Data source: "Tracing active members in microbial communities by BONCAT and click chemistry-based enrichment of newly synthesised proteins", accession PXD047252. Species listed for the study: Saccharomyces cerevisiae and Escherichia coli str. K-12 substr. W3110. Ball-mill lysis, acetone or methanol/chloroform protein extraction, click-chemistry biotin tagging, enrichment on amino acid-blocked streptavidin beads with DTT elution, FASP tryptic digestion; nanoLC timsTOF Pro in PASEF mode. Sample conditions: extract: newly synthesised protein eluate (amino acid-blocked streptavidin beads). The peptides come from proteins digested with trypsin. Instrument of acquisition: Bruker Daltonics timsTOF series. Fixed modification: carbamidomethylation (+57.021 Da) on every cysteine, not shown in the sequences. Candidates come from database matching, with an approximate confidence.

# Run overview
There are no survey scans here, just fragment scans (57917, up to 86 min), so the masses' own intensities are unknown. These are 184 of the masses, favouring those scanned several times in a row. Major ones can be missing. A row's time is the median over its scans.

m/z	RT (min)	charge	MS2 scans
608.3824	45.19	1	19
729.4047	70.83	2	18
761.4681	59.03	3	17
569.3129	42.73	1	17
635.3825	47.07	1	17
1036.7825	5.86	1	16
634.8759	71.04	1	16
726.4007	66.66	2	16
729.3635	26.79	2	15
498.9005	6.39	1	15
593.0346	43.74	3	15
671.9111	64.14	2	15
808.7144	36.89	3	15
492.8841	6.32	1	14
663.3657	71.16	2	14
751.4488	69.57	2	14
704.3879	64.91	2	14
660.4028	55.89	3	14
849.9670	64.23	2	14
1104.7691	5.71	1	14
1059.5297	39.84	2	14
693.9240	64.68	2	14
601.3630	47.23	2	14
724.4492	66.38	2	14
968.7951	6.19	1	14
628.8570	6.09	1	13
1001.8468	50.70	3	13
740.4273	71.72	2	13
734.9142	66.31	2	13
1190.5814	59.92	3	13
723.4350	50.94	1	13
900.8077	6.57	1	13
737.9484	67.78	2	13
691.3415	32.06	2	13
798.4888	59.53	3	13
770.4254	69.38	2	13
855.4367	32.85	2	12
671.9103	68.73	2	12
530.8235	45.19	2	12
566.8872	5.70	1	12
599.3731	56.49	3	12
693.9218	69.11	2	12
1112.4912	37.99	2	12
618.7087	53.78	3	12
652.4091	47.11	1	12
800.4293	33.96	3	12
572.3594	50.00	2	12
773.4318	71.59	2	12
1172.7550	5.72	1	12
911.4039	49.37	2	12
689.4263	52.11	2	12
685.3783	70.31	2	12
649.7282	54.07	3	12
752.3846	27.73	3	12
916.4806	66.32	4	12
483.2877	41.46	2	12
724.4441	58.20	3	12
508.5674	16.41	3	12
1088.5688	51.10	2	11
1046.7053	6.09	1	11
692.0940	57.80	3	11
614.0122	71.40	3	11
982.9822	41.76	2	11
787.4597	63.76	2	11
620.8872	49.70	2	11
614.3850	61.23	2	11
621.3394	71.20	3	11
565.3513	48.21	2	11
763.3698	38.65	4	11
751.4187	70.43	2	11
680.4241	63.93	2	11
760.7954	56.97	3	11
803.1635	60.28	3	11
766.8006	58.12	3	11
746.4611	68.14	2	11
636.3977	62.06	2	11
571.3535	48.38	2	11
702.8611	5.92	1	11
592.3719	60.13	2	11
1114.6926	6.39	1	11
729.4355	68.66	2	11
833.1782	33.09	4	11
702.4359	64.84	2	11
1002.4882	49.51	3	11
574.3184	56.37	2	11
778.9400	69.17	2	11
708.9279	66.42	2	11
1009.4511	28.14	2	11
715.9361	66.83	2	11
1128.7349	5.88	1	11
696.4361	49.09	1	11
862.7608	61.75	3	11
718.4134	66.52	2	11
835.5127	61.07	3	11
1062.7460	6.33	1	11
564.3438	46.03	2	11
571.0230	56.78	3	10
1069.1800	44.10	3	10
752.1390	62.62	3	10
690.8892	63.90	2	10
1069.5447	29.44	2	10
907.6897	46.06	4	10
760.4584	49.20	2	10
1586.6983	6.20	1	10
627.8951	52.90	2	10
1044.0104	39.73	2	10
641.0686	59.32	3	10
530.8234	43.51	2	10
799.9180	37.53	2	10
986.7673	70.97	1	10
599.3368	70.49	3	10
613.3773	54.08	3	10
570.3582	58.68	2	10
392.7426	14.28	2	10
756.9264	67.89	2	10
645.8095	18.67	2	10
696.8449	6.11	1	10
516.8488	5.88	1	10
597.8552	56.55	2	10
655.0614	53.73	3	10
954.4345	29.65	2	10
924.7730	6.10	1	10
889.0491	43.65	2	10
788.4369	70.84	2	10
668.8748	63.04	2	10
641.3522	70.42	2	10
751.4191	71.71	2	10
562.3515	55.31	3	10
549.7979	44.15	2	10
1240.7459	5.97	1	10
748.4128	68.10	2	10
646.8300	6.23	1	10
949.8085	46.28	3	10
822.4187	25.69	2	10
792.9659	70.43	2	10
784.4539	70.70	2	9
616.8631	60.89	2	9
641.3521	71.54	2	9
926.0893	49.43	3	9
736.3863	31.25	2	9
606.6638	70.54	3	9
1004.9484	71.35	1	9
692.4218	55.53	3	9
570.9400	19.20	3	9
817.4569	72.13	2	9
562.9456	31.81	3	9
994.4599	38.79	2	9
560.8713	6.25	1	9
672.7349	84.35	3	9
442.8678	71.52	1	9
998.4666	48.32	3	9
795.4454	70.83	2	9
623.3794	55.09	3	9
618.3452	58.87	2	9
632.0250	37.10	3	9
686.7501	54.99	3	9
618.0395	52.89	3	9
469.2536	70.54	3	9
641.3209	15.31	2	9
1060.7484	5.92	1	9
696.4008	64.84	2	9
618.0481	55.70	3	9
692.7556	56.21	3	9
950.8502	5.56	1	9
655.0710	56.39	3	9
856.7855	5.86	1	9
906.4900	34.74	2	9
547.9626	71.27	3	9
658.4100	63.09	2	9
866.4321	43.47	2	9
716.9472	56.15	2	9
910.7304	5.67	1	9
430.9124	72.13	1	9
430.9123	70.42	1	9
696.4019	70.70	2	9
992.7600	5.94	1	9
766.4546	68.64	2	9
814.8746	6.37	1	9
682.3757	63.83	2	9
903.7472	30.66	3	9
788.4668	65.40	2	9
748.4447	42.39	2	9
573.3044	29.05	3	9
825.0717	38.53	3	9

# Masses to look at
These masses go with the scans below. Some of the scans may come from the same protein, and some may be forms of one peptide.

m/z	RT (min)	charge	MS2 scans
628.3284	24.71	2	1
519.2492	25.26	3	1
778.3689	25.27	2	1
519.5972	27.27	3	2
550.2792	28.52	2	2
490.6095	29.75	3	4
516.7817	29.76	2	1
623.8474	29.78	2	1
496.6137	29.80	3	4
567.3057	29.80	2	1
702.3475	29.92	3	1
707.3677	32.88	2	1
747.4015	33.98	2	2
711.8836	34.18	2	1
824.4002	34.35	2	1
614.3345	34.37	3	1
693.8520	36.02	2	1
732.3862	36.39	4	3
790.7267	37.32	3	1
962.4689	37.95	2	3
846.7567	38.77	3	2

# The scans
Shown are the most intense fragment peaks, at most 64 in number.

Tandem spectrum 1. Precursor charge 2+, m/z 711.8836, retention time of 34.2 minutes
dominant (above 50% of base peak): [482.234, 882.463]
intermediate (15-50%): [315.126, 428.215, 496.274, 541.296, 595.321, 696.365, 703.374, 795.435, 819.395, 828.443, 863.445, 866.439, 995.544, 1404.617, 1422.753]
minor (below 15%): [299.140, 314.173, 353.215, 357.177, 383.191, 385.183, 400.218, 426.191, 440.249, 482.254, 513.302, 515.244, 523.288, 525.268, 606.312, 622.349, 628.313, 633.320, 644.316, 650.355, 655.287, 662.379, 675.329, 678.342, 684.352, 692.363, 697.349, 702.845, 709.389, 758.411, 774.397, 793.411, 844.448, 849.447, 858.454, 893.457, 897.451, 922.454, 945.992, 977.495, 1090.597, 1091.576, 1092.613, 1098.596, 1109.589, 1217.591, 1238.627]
Top hit: LAENLSVTLPAASH
Chance of being right: 99%
Identified fragments:
385.18,y4
482.23,y5 +P
595.32,y6 +L
696.37,y7 +T
795.44,y8 +V
882.46,y9 +S
995.54,y10 +L
1109.59,y11 +N
1238.63,y12 +E
314.17,b3 +LAE
428.22,b4 +N
541.30,b5 +L
828.44,b8 +SVT
1091.58,y11-H2O
523.29,b5-H2O
709.39,b7-H2O
400.22,a4
513.30,a5
703.37,p-NH3(2+)
1422.75,p
315.13,int. AEN
353.22,int. LPAA
357.18,int. ENL

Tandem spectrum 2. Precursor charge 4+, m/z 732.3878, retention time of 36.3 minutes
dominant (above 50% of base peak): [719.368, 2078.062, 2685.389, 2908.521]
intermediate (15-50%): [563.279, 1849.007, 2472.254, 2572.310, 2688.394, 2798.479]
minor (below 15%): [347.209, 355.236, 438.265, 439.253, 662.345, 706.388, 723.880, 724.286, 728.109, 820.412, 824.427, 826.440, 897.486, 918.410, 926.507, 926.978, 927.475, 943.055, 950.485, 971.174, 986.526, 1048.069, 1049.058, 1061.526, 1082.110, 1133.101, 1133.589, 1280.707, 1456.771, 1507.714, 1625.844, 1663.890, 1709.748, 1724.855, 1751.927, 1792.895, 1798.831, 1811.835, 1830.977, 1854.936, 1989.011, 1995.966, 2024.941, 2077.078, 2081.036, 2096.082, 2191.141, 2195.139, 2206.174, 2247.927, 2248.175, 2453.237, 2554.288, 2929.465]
Top hit: QLLTPLRDQFTRAPLDNDIGVSEATR
Chance of being right: 90%
Identified fragments:
347.21,y3 +ATR
563.28,y5 +SE
662.35,y6 +V
719.37,y7 +G
1061.53,y10 +NDI
824.43,y22(3+)
2572.31,y23 +T
2685.39,y24 +L
2798.48,y25 +L
355.24,b3 +QLL
1048.07,b18(2+)
1133.10,b20(2+) +IG
2453.24,y22-H2O
2554.29,y23-H2O
438.27,b4-H2O
439.25,b4-NH3
1849.01,b16-NH3
2077.08,b18-H2O
2078.06,b18-NH3
2191.14,b19-NH3
2248.18,b20-NH3

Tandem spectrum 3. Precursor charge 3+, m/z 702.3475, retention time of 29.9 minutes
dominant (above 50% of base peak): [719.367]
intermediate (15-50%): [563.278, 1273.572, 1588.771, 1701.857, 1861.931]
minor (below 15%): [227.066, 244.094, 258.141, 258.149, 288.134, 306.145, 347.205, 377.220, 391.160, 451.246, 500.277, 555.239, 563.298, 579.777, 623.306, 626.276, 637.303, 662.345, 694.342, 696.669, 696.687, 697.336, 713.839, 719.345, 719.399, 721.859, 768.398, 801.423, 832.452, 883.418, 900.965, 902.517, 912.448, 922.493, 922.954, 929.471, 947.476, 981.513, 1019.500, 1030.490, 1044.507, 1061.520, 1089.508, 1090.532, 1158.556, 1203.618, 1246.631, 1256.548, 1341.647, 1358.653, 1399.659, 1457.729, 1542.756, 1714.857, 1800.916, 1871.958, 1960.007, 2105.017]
Relative to scan 2, the neutral mass is about 821.50 Da lighter. Shared peaks include scan 2's y3, y5, y6, y7 and y10. Shifted by that mass, divided by the ion's charge: that scan's b18(2+) to 637.30 (b11(2+) here).
Top hit: DQFTRAPLDNDIGVSEATR
Chance of being right: 99%
Identified fragments:
347.21,y3 +ATR
563.28,y5 +SE
662.35,y6 +V
719.37,y7 +G
832.45,y8 +I
947.48,y9 +D
1061.52,y10 +N
1457.73,y14
1714.86,y16 +TR
1861.93,y17 +F
244.09,b2 +DQ
391.16,b3 +F
719.35,b6 +TRA
929.47,b8 +PL
1044.51,b9 +D
1158.56,b10 +N
579.78,b10(2+)
1273.57,b11 +D
637.30,b11(2+)
1542.76,b14 +IGV
922.95,y17-NH3(2+)
227.07,b2-NH3
912.45,b8-NH3
1256.55,b11-NH3
713.84,b13-NH3(2+)
696.67,p-NH3(3+)
2105.02,p
555.24,int. PLDND
Likely also present: FSAVLEQGAIAAGSDDKAIDK/3 at m/z 702.70, with b3 306.15, y10 1019.50, y11 1090.53, y12 1203.62, y16 1588.77, y17 1701.86, y19 1871.96

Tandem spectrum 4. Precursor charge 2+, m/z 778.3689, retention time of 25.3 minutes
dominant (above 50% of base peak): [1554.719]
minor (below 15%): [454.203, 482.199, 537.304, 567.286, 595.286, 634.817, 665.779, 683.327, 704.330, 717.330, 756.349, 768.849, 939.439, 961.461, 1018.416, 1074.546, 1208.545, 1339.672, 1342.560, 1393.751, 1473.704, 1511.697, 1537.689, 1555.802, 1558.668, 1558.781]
Top hit: SEAGHISAWQQWR
Chance of being right: 90%
Identified fragments:
961.46,y7
1074.55,y8 +I
634.82,y10(2+) +GH
1339.67,y11 +A
482.20,b5
595.29,b6 +I
939.44,b9 +SAW
454.20,a5
567.29,a6

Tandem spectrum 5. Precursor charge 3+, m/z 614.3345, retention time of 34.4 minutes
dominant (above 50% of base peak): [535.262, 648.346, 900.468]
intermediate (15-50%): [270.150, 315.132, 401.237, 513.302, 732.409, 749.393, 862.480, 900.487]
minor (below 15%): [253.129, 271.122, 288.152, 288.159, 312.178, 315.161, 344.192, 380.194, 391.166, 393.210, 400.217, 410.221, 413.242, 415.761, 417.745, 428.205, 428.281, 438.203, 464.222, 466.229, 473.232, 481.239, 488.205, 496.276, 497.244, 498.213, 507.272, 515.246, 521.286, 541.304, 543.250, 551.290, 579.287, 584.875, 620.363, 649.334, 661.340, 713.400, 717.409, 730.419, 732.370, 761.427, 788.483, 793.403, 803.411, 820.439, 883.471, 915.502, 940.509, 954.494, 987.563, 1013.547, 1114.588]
Relative to scan 1, this peptide measures about 418.23 Da heavier. Recurring here: that scan's b4 and b5. Shifted by that mass: scan 1's y4 to 803.41 (y8 here), y5 to 900.47 (y9 here), y6 to 1013.55 (y10 here), y7 to 1114.59 (y11 here).
Top hit: LAENLSVTLPAASHAIPH
Chance of being right: 90%
Identified fragments:
253.13,y2 +PH
661.34,y6
732.37,y7 +A
803.41,y8 +A
900.47,y9 +P
1013.55,y10 +L
507.27,y10(2+)
1114.59,y11 +T
428.21,b4
541.30,b5 +L
393.21,y8-H2O(2+)
820.44,y16-NH3(2+)
400.22,a4
513.30,a5
288.15,int. SVT
401.24,int. LSVT
464.22,int. PAASH
535.26,int. PAASHA

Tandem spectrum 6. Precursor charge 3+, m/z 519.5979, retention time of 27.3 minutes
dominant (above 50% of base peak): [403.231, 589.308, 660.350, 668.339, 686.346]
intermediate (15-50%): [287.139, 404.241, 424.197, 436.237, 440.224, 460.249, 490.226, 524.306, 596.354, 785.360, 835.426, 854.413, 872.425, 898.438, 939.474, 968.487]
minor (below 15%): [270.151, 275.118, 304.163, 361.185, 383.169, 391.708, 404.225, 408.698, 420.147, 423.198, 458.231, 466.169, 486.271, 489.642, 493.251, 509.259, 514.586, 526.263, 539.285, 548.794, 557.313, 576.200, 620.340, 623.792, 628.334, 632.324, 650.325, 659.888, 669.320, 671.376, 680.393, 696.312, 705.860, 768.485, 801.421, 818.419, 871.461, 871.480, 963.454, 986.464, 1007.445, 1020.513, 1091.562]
Top hit: EATRIDPNAWVER
Chance of being right: 99%
Identified fragments:
304.16,y2 +ER
403.23,y3 +V
589.31,y4 +W
660.35,y5 +A
986.46,y8 +DPN
628.33,y10(2+) +RI
458.23,b4
686.35,b6 +ID
968.49,b9 +PNA
287.14,y2-NH3
854.41,y7-NH3
705.86,y12-NH3(2+)
440.22,b4-H2O
668.34,b6-H2O
669.32,b6-NH3
486.27,int. TRID

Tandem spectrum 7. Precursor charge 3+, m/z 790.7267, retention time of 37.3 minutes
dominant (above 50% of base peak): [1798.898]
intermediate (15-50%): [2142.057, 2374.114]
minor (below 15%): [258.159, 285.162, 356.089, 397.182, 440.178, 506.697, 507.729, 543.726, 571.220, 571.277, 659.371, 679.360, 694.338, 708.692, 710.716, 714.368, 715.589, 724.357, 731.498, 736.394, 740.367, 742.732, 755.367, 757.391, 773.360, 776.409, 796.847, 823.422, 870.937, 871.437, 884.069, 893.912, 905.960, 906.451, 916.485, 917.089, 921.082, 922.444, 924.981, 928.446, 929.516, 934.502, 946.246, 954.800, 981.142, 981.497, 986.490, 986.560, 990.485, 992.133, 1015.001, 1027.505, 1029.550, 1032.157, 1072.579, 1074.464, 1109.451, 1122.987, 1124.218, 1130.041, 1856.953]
Top hit: LDNDIGVSEATRIDPNAWVER
Chance of being right: 60%
Other candidates: none of these (40%)
Identified fragments:
871.44,y7
714.37,y12(2+)
2142.06,y19
571.28,b5
440.18,b4-H2O

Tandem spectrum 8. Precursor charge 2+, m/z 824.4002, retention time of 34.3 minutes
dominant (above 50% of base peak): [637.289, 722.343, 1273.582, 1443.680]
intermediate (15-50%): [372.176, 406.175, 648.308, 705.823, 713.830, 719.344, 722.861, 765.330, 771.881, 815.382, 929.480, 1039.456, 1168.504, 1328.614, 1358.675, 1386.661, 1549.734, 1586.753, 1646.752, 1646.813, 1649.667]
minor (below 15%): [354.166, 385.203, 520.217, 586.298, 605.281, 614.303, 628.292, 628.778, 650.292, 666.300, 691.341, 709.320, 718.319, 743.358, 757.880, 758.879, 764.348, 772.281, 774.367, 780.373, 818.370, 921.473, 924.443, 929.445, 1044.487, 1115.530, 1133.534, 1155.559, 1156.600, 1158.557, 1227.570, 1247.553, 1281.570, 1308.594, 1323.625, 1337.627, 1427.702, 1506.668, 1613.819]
Relative to scan 3, the neutral mass is about 457.23 Da lighter. Recurring here: scan 3's b6, b8, b10, b11 and b11(2+).
Top hit: DQFTRAPLDNDIGVS
Chance of being right: 99%
Identified fragments:
929.45,y9
1156.60,y11 +RA
648.31,b5
719.34,b6 +A
929.48,b8 +PL
1158.56,b10 +DN
1273.58,b11 +D
637.29,b11(2+)
1386.66,b12 +I
1443.68,b13 +G
722.34,b13(2+)
771.88,b14(2+) +V
757.88,y14-H2O(2+)
628.29,b11-H2O(2+)
628.78,b11-NH3(2+)
713.83,b13-NH3(2+)
815.38,p-H2O(2+)

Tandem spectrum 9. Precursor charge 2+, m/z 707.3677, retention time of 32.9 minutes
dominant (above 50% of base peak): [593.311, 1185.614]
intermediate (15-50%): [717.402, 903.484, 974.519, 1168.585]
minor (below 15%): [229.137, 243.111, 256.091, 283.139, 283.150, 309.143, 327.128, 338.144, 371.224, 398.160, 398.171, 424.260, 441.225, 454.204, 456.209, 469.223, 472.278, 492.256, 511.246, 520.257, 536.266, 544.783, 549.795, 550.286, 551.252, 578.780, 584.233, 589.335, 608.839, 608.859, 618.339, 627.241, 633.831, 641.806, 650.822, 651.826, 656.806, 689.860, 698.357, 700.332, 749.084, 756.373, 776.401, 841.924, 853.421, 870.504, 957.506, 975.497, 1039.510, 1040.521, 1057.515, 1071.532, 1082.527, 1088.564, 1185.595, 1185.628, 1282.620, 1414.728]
Top hit: IDPNAWVERWK
Chance of being right: 99%
Identified fragments:
618.34,y4
717.40,y5 +V
903.48,y6 +W
974.52,y7 +A
1088.56,y8 +N
544.78,y8(2+)
1185.61,y9 +P
593.31,y9(2+)
650.82,y10(2+) +D
511.25,b5
957.51,y7-NH3
1071.53,y8-NH3
536.27,y8-NH3(2+)
1168.59,y9-NH3
1282.62,y10-H2O
698.36,p-H2O(2+)
283.14,int. PNA
327.13,int. DPN

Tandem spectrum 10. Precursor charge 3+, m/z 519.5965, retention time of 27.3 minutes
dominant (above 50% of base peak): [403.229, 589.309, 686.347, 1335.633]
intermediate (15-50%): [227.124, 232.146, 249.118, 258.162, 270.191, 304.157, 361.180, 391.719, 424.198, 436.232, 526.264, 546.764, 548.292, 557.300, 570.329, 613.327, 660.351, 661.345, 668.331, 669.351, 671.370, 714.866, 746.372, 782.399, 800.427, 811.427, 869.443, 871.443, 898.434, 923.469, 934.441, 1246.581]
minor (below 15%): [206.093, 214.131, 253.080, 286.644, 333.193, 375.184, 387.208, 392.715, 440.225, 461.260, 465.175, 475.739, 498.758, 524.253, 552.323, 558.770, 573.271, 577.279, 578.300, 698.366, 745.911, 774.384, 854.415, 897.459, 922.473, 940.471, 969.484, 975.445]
Same precursor as scan 6 and at about the same time. Recurring here: scan 6's b6, y2, y3, y4 and y5.
Top hit: EATRIDPNAWVER
Chance of being right: 99%
Identified fragments:
304.16,y2 +ER
403.23,y3 +V
589.31,y4 +W
660.35,y5 +A
774.38,y6 +N
871.44,y7 +P
436.23,y7(2+)
686.35,b6
897.46,b8 +PN
286.64,y4-NH3(2+)
854.42,y7-NH3
440.23,b4-H2O
668.33,b6-H2O
475.74,b9-H2O(2+)
869.44,a8

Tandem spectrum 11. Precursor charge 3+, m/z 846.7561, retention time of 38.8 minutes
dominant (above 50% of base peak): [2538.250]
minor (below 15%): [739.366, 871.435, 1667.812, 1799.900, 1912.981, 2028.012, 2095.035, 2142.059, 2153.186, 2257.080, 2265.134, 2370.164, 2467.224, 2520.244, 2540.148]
Top hit: APLDNDIGVSEATRIDPNAWVER
Chance of being right: 90%
Identified fragments:
871.44,y7
1799.90,y16
1912.98,y17 +I
2028.01,y18 +D
2142.06,y19 +N
2257.08,y20 +D
2370.16,y21 +L
2467.22,y22 +P
739.37,b7
1667.81,b16
2538.25,p

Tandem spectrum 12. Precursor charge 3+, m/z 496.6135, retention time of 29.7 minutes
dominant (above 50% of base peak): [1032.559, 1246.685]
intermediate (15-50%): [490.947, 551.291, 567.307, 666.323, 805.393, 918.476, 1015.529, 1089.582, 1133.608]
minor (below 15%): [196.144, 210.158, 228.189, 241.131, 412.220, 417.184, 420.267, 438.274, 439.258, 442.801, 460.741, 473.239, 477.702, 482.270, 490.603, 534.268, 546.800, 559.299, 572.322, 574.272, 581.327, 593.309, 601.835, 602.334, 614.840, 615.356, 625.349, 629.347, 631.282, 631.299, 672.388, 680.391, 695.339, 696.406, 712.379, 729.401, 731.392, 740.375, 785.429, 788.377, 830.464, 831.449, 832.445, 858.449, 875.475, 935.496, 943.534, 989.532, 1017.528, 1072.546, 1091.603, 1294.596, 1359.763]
Compared with scan 2, this peptide measures about 1438.70 Da lighter. Shifted by that mass: that scan's y23 to 1133.61 (y9 here), y24 to 1246.69 (y10 here), y25 to 1359.76 (y11 here).
Top hit: QLLTPLRDQFTR
Chance of being right: 99%
Identified fragments:
551.29,y4
666.32,y5 +D
935.50,y7 +LR
1032.56,y8 +P
1133.61,y9 +T
567.31,y9(2+)
1246.69,y10 +L
1359.76,y11 +L
680.39,y11(2+)
534.27,y4-NH3
805.39,y6-NH3
918.48,y7-NH3
1015.53,y8-NH3
614.84,y10-H2O(2+)
438.27,b4-H2O
439.26,b4-NH3
490.60,p-H2O(3+)
490.95,p-NH3(3+)
482.27,int. PLRD

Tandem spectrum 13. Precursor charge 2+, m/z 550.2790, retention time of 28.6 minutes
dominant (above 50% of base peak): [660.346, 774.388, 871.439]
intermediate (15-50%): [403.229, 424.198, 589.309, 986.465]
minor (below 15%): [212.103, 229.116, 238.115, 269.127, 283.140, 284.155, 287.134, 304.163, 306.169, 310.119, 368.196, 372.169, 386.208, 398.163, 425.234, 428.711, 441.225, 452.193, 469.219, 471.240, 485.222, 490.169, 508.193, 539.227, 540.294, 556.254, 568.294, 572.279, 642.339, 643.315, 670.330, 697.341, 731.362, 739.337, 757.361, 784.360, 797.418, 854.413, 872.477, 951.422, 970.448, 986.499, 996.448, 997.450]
Against scan 9, the neutral mass is about 314.18 Da lighter. Shifted by that mass: scan 9's y4 to 304.16 (y2 here), y5 to 403.23 (y3 here), y6 to 589.31 (y4 here), y7 to 660.35 (y5 here), y8 to 774.39 (y6 here).
Top hit: IDPNAWVER
Chance of being right: 99%
Identified fragments:
304.16,y2 +ER
403.23,y3 +V
589.31,y4 +W
660.35,y5 +A
774.39,y6 +N
871.44,y7 +P
986.47,y8 +D
229.12,b2 +ID
287.13,y2-NH3
386.21,y3-NH3
572.28,y4-NH3
642.34,y5-H2O
643.32,y5-NH3
757.36,y6-NH3
854.41,y7-NH3
485.22,y8-NH3(2+)
212.10,int. PN
283.14,int. PNA
372.17,int. NAW
398.16,int. DPNA
469.22,int. PNAW

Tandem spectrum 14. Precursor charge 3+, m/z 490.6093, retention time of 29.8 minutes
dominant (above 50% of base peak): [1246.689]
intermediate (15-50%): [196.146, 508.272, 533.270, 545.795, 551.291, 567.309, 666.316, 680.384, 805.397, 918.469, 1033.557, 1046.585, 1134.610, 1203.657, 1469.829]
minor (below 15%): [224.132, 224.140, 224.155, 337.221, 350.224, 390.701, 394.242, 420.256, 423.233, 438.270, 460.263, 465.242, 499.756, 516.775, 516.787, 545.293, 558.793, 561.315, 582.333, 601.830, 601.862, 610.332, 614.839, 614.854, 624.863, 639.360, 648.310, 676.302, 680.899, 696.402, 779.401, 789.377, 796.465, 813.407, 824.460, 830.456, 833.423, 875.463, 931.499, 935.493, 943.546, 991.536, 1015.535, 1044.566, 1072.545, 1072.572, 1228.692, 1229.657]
Top hit: not identified

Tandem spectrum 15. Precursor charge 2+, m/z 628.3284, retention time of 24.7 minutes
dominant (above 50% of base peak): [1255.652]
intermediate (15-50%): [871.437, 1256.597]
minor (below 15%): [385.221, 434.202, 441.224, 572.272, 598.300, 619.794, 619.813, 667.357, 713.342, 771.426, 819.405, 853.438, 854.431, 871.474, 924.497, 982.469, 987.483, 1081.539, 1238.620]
Top hit: RIDPNAWVER
Chance of being right: 85%
Other candidates: none of these (15%)
Identified fragments:
871.44,y7
385.22,b3 +RID
667.36,b6 +PNA
853.44,b7 +W
1081.54,b9 +VE
572.27,y4-NH3
854.43,y7-NH3
619.81,p-NH3(2+)
1255.65,p

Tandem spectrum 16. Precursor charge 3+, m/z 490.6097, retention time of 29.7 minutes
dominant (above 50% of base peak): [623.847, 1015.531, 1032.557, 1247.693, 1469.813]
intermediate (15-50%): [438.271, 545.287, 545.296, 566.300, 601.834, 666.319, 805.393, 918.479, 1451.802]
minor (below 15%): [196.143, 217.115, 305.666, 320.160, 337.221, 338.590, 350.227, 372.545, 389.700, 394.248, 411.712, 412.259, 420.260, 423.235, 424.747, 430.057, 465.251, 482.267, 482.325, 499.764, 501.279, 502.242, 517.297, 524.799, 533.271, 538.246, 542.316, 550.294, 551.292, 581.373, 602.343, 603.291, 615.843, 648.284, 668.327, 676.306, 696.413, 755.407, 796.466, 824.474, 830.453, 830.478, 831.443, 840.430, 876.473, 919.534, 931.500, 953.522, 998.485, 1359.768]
Top hit: no reliable match

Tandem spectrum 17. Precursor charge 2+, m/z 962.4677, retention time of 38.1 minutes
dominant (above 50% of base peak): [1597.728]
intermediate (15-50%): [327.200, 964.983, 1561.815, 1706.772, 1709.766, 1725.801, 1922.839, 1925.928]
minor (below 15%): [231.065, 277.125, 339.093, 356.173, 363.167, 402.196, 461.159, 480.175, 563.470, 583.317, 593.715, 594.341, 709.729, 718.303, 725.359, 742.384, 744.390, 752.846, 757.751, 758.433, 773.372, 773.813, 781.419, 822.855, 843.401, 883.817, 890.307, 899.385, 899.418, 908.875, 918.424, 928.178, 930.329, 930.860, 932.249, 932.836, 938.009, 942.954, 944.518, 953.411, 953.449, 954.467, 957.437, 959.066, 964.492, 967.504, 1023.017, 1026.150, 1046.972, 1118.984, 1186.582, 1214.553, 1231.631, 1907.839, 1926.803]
Top hit: VVQPNATAWSEAGHISAW
Chance of being right: 65%
Other candidates: none of these (35%)
Identified fragments:
363.17,y3 +SAW
957.44,y9
1214.55,y11 +AW
1597.73,y15
1725.80,y16 +Q
327.20,b3 +VVQ
781.42,b8
967.50,b9 +W
953.45,p-H2O(2+)

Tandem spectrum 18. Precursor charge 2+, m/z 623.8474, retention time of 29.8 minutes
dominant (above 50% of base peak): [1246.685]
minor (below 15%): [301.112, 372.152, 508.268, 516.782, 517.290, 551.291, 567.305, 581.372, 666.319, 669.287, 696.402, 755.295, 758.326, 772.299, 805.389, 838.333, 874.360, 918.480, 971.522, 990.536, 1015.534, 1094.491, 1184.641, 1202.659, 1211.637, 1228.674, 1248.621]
Against scan 12, the neutral mass is about 241.14 Da lighter. Recurring here: scan 12's y4, y5 and y9(2+).
Top hit: LTPLRDQFTR
Chance of being right: 99%
Identified fragments:
551.29,y4
666.32,y5 +D
516.78,y8(2+) +PLR
567.31,y9(2+) +T
581.37,b5
696.40,b6 +D
971.52,b8 +QF
805.39,y6-NH3
918.48,y7-NH3
1015.53,y8-NH3
508.27,y8-NH3(2+)
1246.69,p

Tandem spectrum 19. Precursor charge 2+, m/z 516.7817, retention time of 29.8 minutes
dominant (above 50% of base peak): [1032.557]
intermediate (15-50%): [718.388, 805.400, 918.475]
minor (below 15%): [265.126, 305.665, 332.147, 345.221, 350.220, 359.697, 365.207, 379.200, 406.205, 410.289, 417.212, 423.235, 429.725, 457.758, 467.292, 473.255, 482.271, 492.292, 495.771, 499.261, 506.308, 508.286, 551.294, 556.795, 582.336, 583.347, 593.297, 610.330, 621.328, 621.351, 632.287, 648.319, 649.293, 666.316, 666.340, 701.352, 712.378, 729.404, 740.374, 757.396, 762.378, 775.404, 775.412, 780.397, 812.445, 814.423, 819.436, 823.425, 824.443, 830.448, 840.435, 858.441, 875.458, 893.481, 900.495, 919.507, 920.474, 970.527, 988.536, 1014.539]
Against scan 18, the neutral mass is about 214.13 Da lighter. The peaks in common include that scan's y4 and y5. Shifted by that mass: that scan's b6 to 482.27 (b4 here), b8 to 757.40 (b6 here).
Top hit: PLRDQFTR
Chance of being right: 98%
Identified fragments:
423.24,y3 +FTR
551.29,y4 +Q
666.32,y5 +D
482.27,b4
610.33,b5 +Q
305.67,b5(2+)
757.40,b6 +F
379.20,b6(2+)
858.44,b7 +T
429.73,b7(2+)
406.21,y3-NH3
648.32,y5-H2O
649.29,y5-NH3
805.40,y6-NH3
918.48,y7-NH3
350.22,b3-NH3
593.30,b5-NH3
740.37,b6-NH3
840.44,b7-H2O
582.34,a5
729.40,a6
830.45,a7
1032.56,p

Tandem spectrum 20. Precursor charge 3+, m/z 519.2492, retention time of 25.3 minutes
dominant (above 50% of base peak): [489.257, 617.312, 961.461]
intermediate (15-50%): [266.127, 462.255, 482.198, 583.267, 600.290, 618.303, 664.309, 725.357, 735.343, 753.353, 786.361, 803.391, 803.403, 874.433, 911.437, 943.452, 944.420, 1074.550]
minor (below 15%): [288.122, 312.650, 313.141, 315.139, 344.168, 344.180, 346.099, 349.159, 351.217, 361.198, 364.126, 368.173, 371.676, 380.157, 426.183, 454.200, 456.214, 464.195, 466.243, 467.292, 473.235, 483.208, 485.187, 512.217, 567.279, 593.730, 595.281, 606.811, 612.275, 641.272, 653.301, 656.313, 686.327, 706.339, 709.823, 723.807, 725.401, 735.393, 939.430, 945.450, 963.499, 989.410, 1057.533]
Same neutral mass as scan 4, in a different charge state and at about the same time. The peaks in common include that scan's b5, b6, b9, y7 and y8.
Top hit: SEAGHISAWQQWR
Chance of being right: 99%
Identified fragments:
361.20,y2 +WR
489.26,y3 +Q
617.31,y4 +Q
803.39,y5 +W
874.43,y6 +A
961.46,y7 +S
1074.55,y8 +I
288.12,b3 +SEA
482.20,b5 +GH
595.28,b6 +I
753.35,b8 +SA
939.43,b9 +W
344.17,y2-NH3
600.29,y4-NH3
786.36,y5-NH3
943.45,y7-H2O
1057.53,y8-NH3
464.20,b5-H2O
664.31,b7-H2O
735.34,b8-H2O
368.17,b8-H2O(2+)
454.20,a5
725.36,a8
911.44,a9

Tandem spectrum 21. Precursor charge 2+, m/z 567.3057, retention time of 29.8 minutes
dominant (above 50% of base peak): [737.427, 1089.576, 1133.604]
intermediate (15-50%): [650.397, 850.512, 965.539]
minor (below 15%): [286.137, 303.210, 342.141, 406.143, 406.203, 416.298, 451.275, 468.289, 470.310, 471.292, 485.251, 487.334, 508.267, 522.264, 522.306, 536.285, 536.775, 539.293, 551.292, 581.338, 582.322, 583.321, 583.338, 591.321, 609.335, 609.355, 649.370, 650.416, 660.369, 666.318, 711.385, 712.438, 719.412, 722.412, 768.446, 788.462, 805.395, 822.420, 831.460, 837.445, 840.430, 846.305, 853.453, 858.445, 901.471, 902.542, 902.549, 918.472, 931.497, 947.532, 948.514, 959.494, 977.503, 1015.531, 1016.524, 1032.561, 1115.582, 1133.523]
Relative to scan 19, the neutral mass is about 101.05 Da heavier. The peaks in common include that scan's y4 and y5. Shifted by that mass: that scan's b4 to 583.32 (b5 here), b5 to 711.39 (b6 here), b6 to 858.45 (b7 here), b7 to 959.49 (b8 here).
Top hit: TPLRDQFTR
Chance of being right: 90%
Identified fragments:
551.29,y4
666.32,y5 +D
822.42,y6 +R
1032.56,y8 +PL
468.29,b4
583.32,b5 +D
711.39,b6 +Q
858.45,b7 +F
959.49,b8 +T
406.20,y3-NH3
805.40,y6-NH3
918.47,y7-NH3
1015.53,y8-NH3
508.27,y8-NH3(2+)
840.43,b7-H2O
931.50,a8
1133.60,p

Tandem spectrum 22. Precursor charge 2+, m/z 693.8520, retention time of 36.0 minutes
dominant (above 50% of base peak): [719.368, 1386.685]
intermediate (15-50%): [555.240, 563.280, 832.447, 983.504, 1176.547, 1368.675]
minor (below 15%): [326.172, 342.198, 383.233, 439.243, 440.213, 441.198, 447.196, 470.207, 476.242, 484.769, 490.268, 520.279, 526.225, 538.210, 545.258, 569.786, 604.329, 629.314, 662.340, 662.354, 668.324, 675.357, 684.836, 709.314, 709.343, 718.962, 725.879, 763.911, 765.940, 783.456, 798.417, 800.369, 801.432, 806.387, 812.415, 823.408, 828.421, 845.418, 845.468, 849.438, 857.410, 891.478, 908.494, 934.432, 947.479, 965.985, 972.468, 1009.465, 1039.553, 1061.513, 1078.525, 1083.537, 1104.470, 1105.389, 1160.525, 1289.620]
Compared with scan 3, the neutral mass is about 718.33 Da lighter. Recurring here: scan 3's y5, y6, y7, y8, y9 and y10. Moved by the same mass: scan 3's b9 to 326.17 (b3 here), b11 to 555.24 (b5 here).
Top hit: PLDNDIGVSEATR
Chance of being right: 90%
Identified fragments:
476.24,y4
563.28,y5 +S
662.34,y6 +V
719.37,y7 +G
832.45,y8 +I
947.48,y9 +D
1061.51,y10 +N
1176.55,y11 +D
1289.62,y12 +L
326.17,b3 +PLD
440.21,b4 +N
555.24,b5 +D
668.32,b6 +I
545.26,y5-H2O
538.21,b5-NH3
684.84,p-H2O(2+)
1386.69,p

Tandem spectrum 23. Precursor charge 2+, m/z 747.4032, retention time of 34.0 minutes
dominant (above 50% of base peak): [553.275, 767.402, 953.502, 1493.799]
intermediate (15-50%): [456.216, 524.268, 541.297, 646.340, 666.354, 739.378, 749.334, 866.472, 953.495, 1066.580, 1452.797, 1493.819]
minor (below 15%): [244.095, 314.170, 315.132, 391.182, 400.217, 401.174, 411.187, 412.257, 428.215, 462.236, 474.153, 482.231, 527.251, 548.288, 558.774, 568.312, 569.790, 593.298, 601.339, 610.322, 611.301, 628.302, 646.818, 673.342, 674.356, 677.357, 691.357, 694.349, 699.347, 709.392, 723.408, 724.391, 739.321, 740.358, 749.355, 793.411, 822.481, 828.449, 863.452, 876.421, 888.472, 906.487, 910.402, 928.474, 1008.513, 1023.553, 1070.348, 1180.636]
Relative to scan 1, the neutral mass is about 71.04 Da heavier. Recurring here: scan 1's b3, b4, b5 and b8. Moved by the same mass: that scan's y4 to 456.22 (y5 here), y5 to 553.28 (y6 here), y6 to 666.35 (y7 here), y7 to 767.40 (y8 here), y8 to 866.47 (y9 here).
Top hit: LAENLSVTLPAASHA
Chance of being right: 99%
Identified fragments:
456.22,y5
553.28,y6 +P
666.35,y7 +L
767.40,y8 +T
866.47,y9 +V
953.50,y10 +S
1066.58,y11 +L
314.17,b3 +LAE
428.22,b4 +N
541.30,b5 +L
828.45,b8 +SVT
1180.64,b12
646.34,y13-H2O(2+)
646.82,y13-NH3(2+)
411.19,b4-NH3
524.27,b5-NH3
610.32,b6-H2O
611.30,b6-NH3
709.39,b7-H2O
400.22,a4
1493.80,p

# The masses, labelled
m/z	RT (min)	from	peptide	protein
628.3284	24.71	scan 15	RIDPNAWVER	lacZ
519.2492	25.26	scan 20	SEAGHISAWQQWR	lacZ
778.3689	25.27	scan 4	SEAGHISAWQQWR	lacZ
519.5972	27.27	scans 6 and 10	EATRIDPNAWVER	lacZ
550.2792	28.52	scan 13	IDPNAWVER	lacZ
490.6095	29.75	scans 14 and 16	unknown	-
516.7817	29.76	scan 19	PLRDQFTR	lacZ
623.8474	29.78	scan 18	LTPLRDQFTR	lacZ
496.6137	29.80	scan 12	QLLTPLRDQFTR	lacZ
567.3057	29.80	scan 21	TPLRDQFTR	lacZ
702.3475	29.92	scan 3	DQFTRAPLDNDIGVSEATR	lacZ
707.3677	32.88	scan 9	IDPNAWVERWK	lacZ
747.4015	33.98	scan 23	LAENLSVTLPAASHA	lacZ
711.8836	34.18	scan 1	LAENLSVTLPAASH	lacZ
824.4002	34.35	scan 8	DQFTRAPLDNDIGVS	lacZ
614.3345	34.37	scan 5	LAENLSVTLPAASHAIPH	lacZ
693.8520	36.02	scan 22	PLDNDIGVSEATR	lacZ
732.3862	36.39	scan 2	QLLTPLRDQFTRAPLDNDIGVSEATR	lacZ
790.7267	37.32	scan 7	LDNDIGVSEATRIDPNAWVER (uncertain)	lacZ, if the peptide is right
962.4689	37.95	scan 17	VVQPNATAWSEAGHISAW (uncertain)	lacZ, if the peptide is right
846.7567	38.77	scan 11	APLDNDIGVSEATRIDPNAWVER	lacZ

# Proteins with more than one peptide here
- Scans 1, 2, 3, 4, 5, 6, 8, 9, 10, 11, 12, 13, 15, 18, 19, 20, 21, 22 and 23: 17 peptides of Beta-galactosidase (lacZ, P00722). These scans cover residues 710-740 and 776-812 of its 1024 residues. Scans 7 and 17 may belong here too.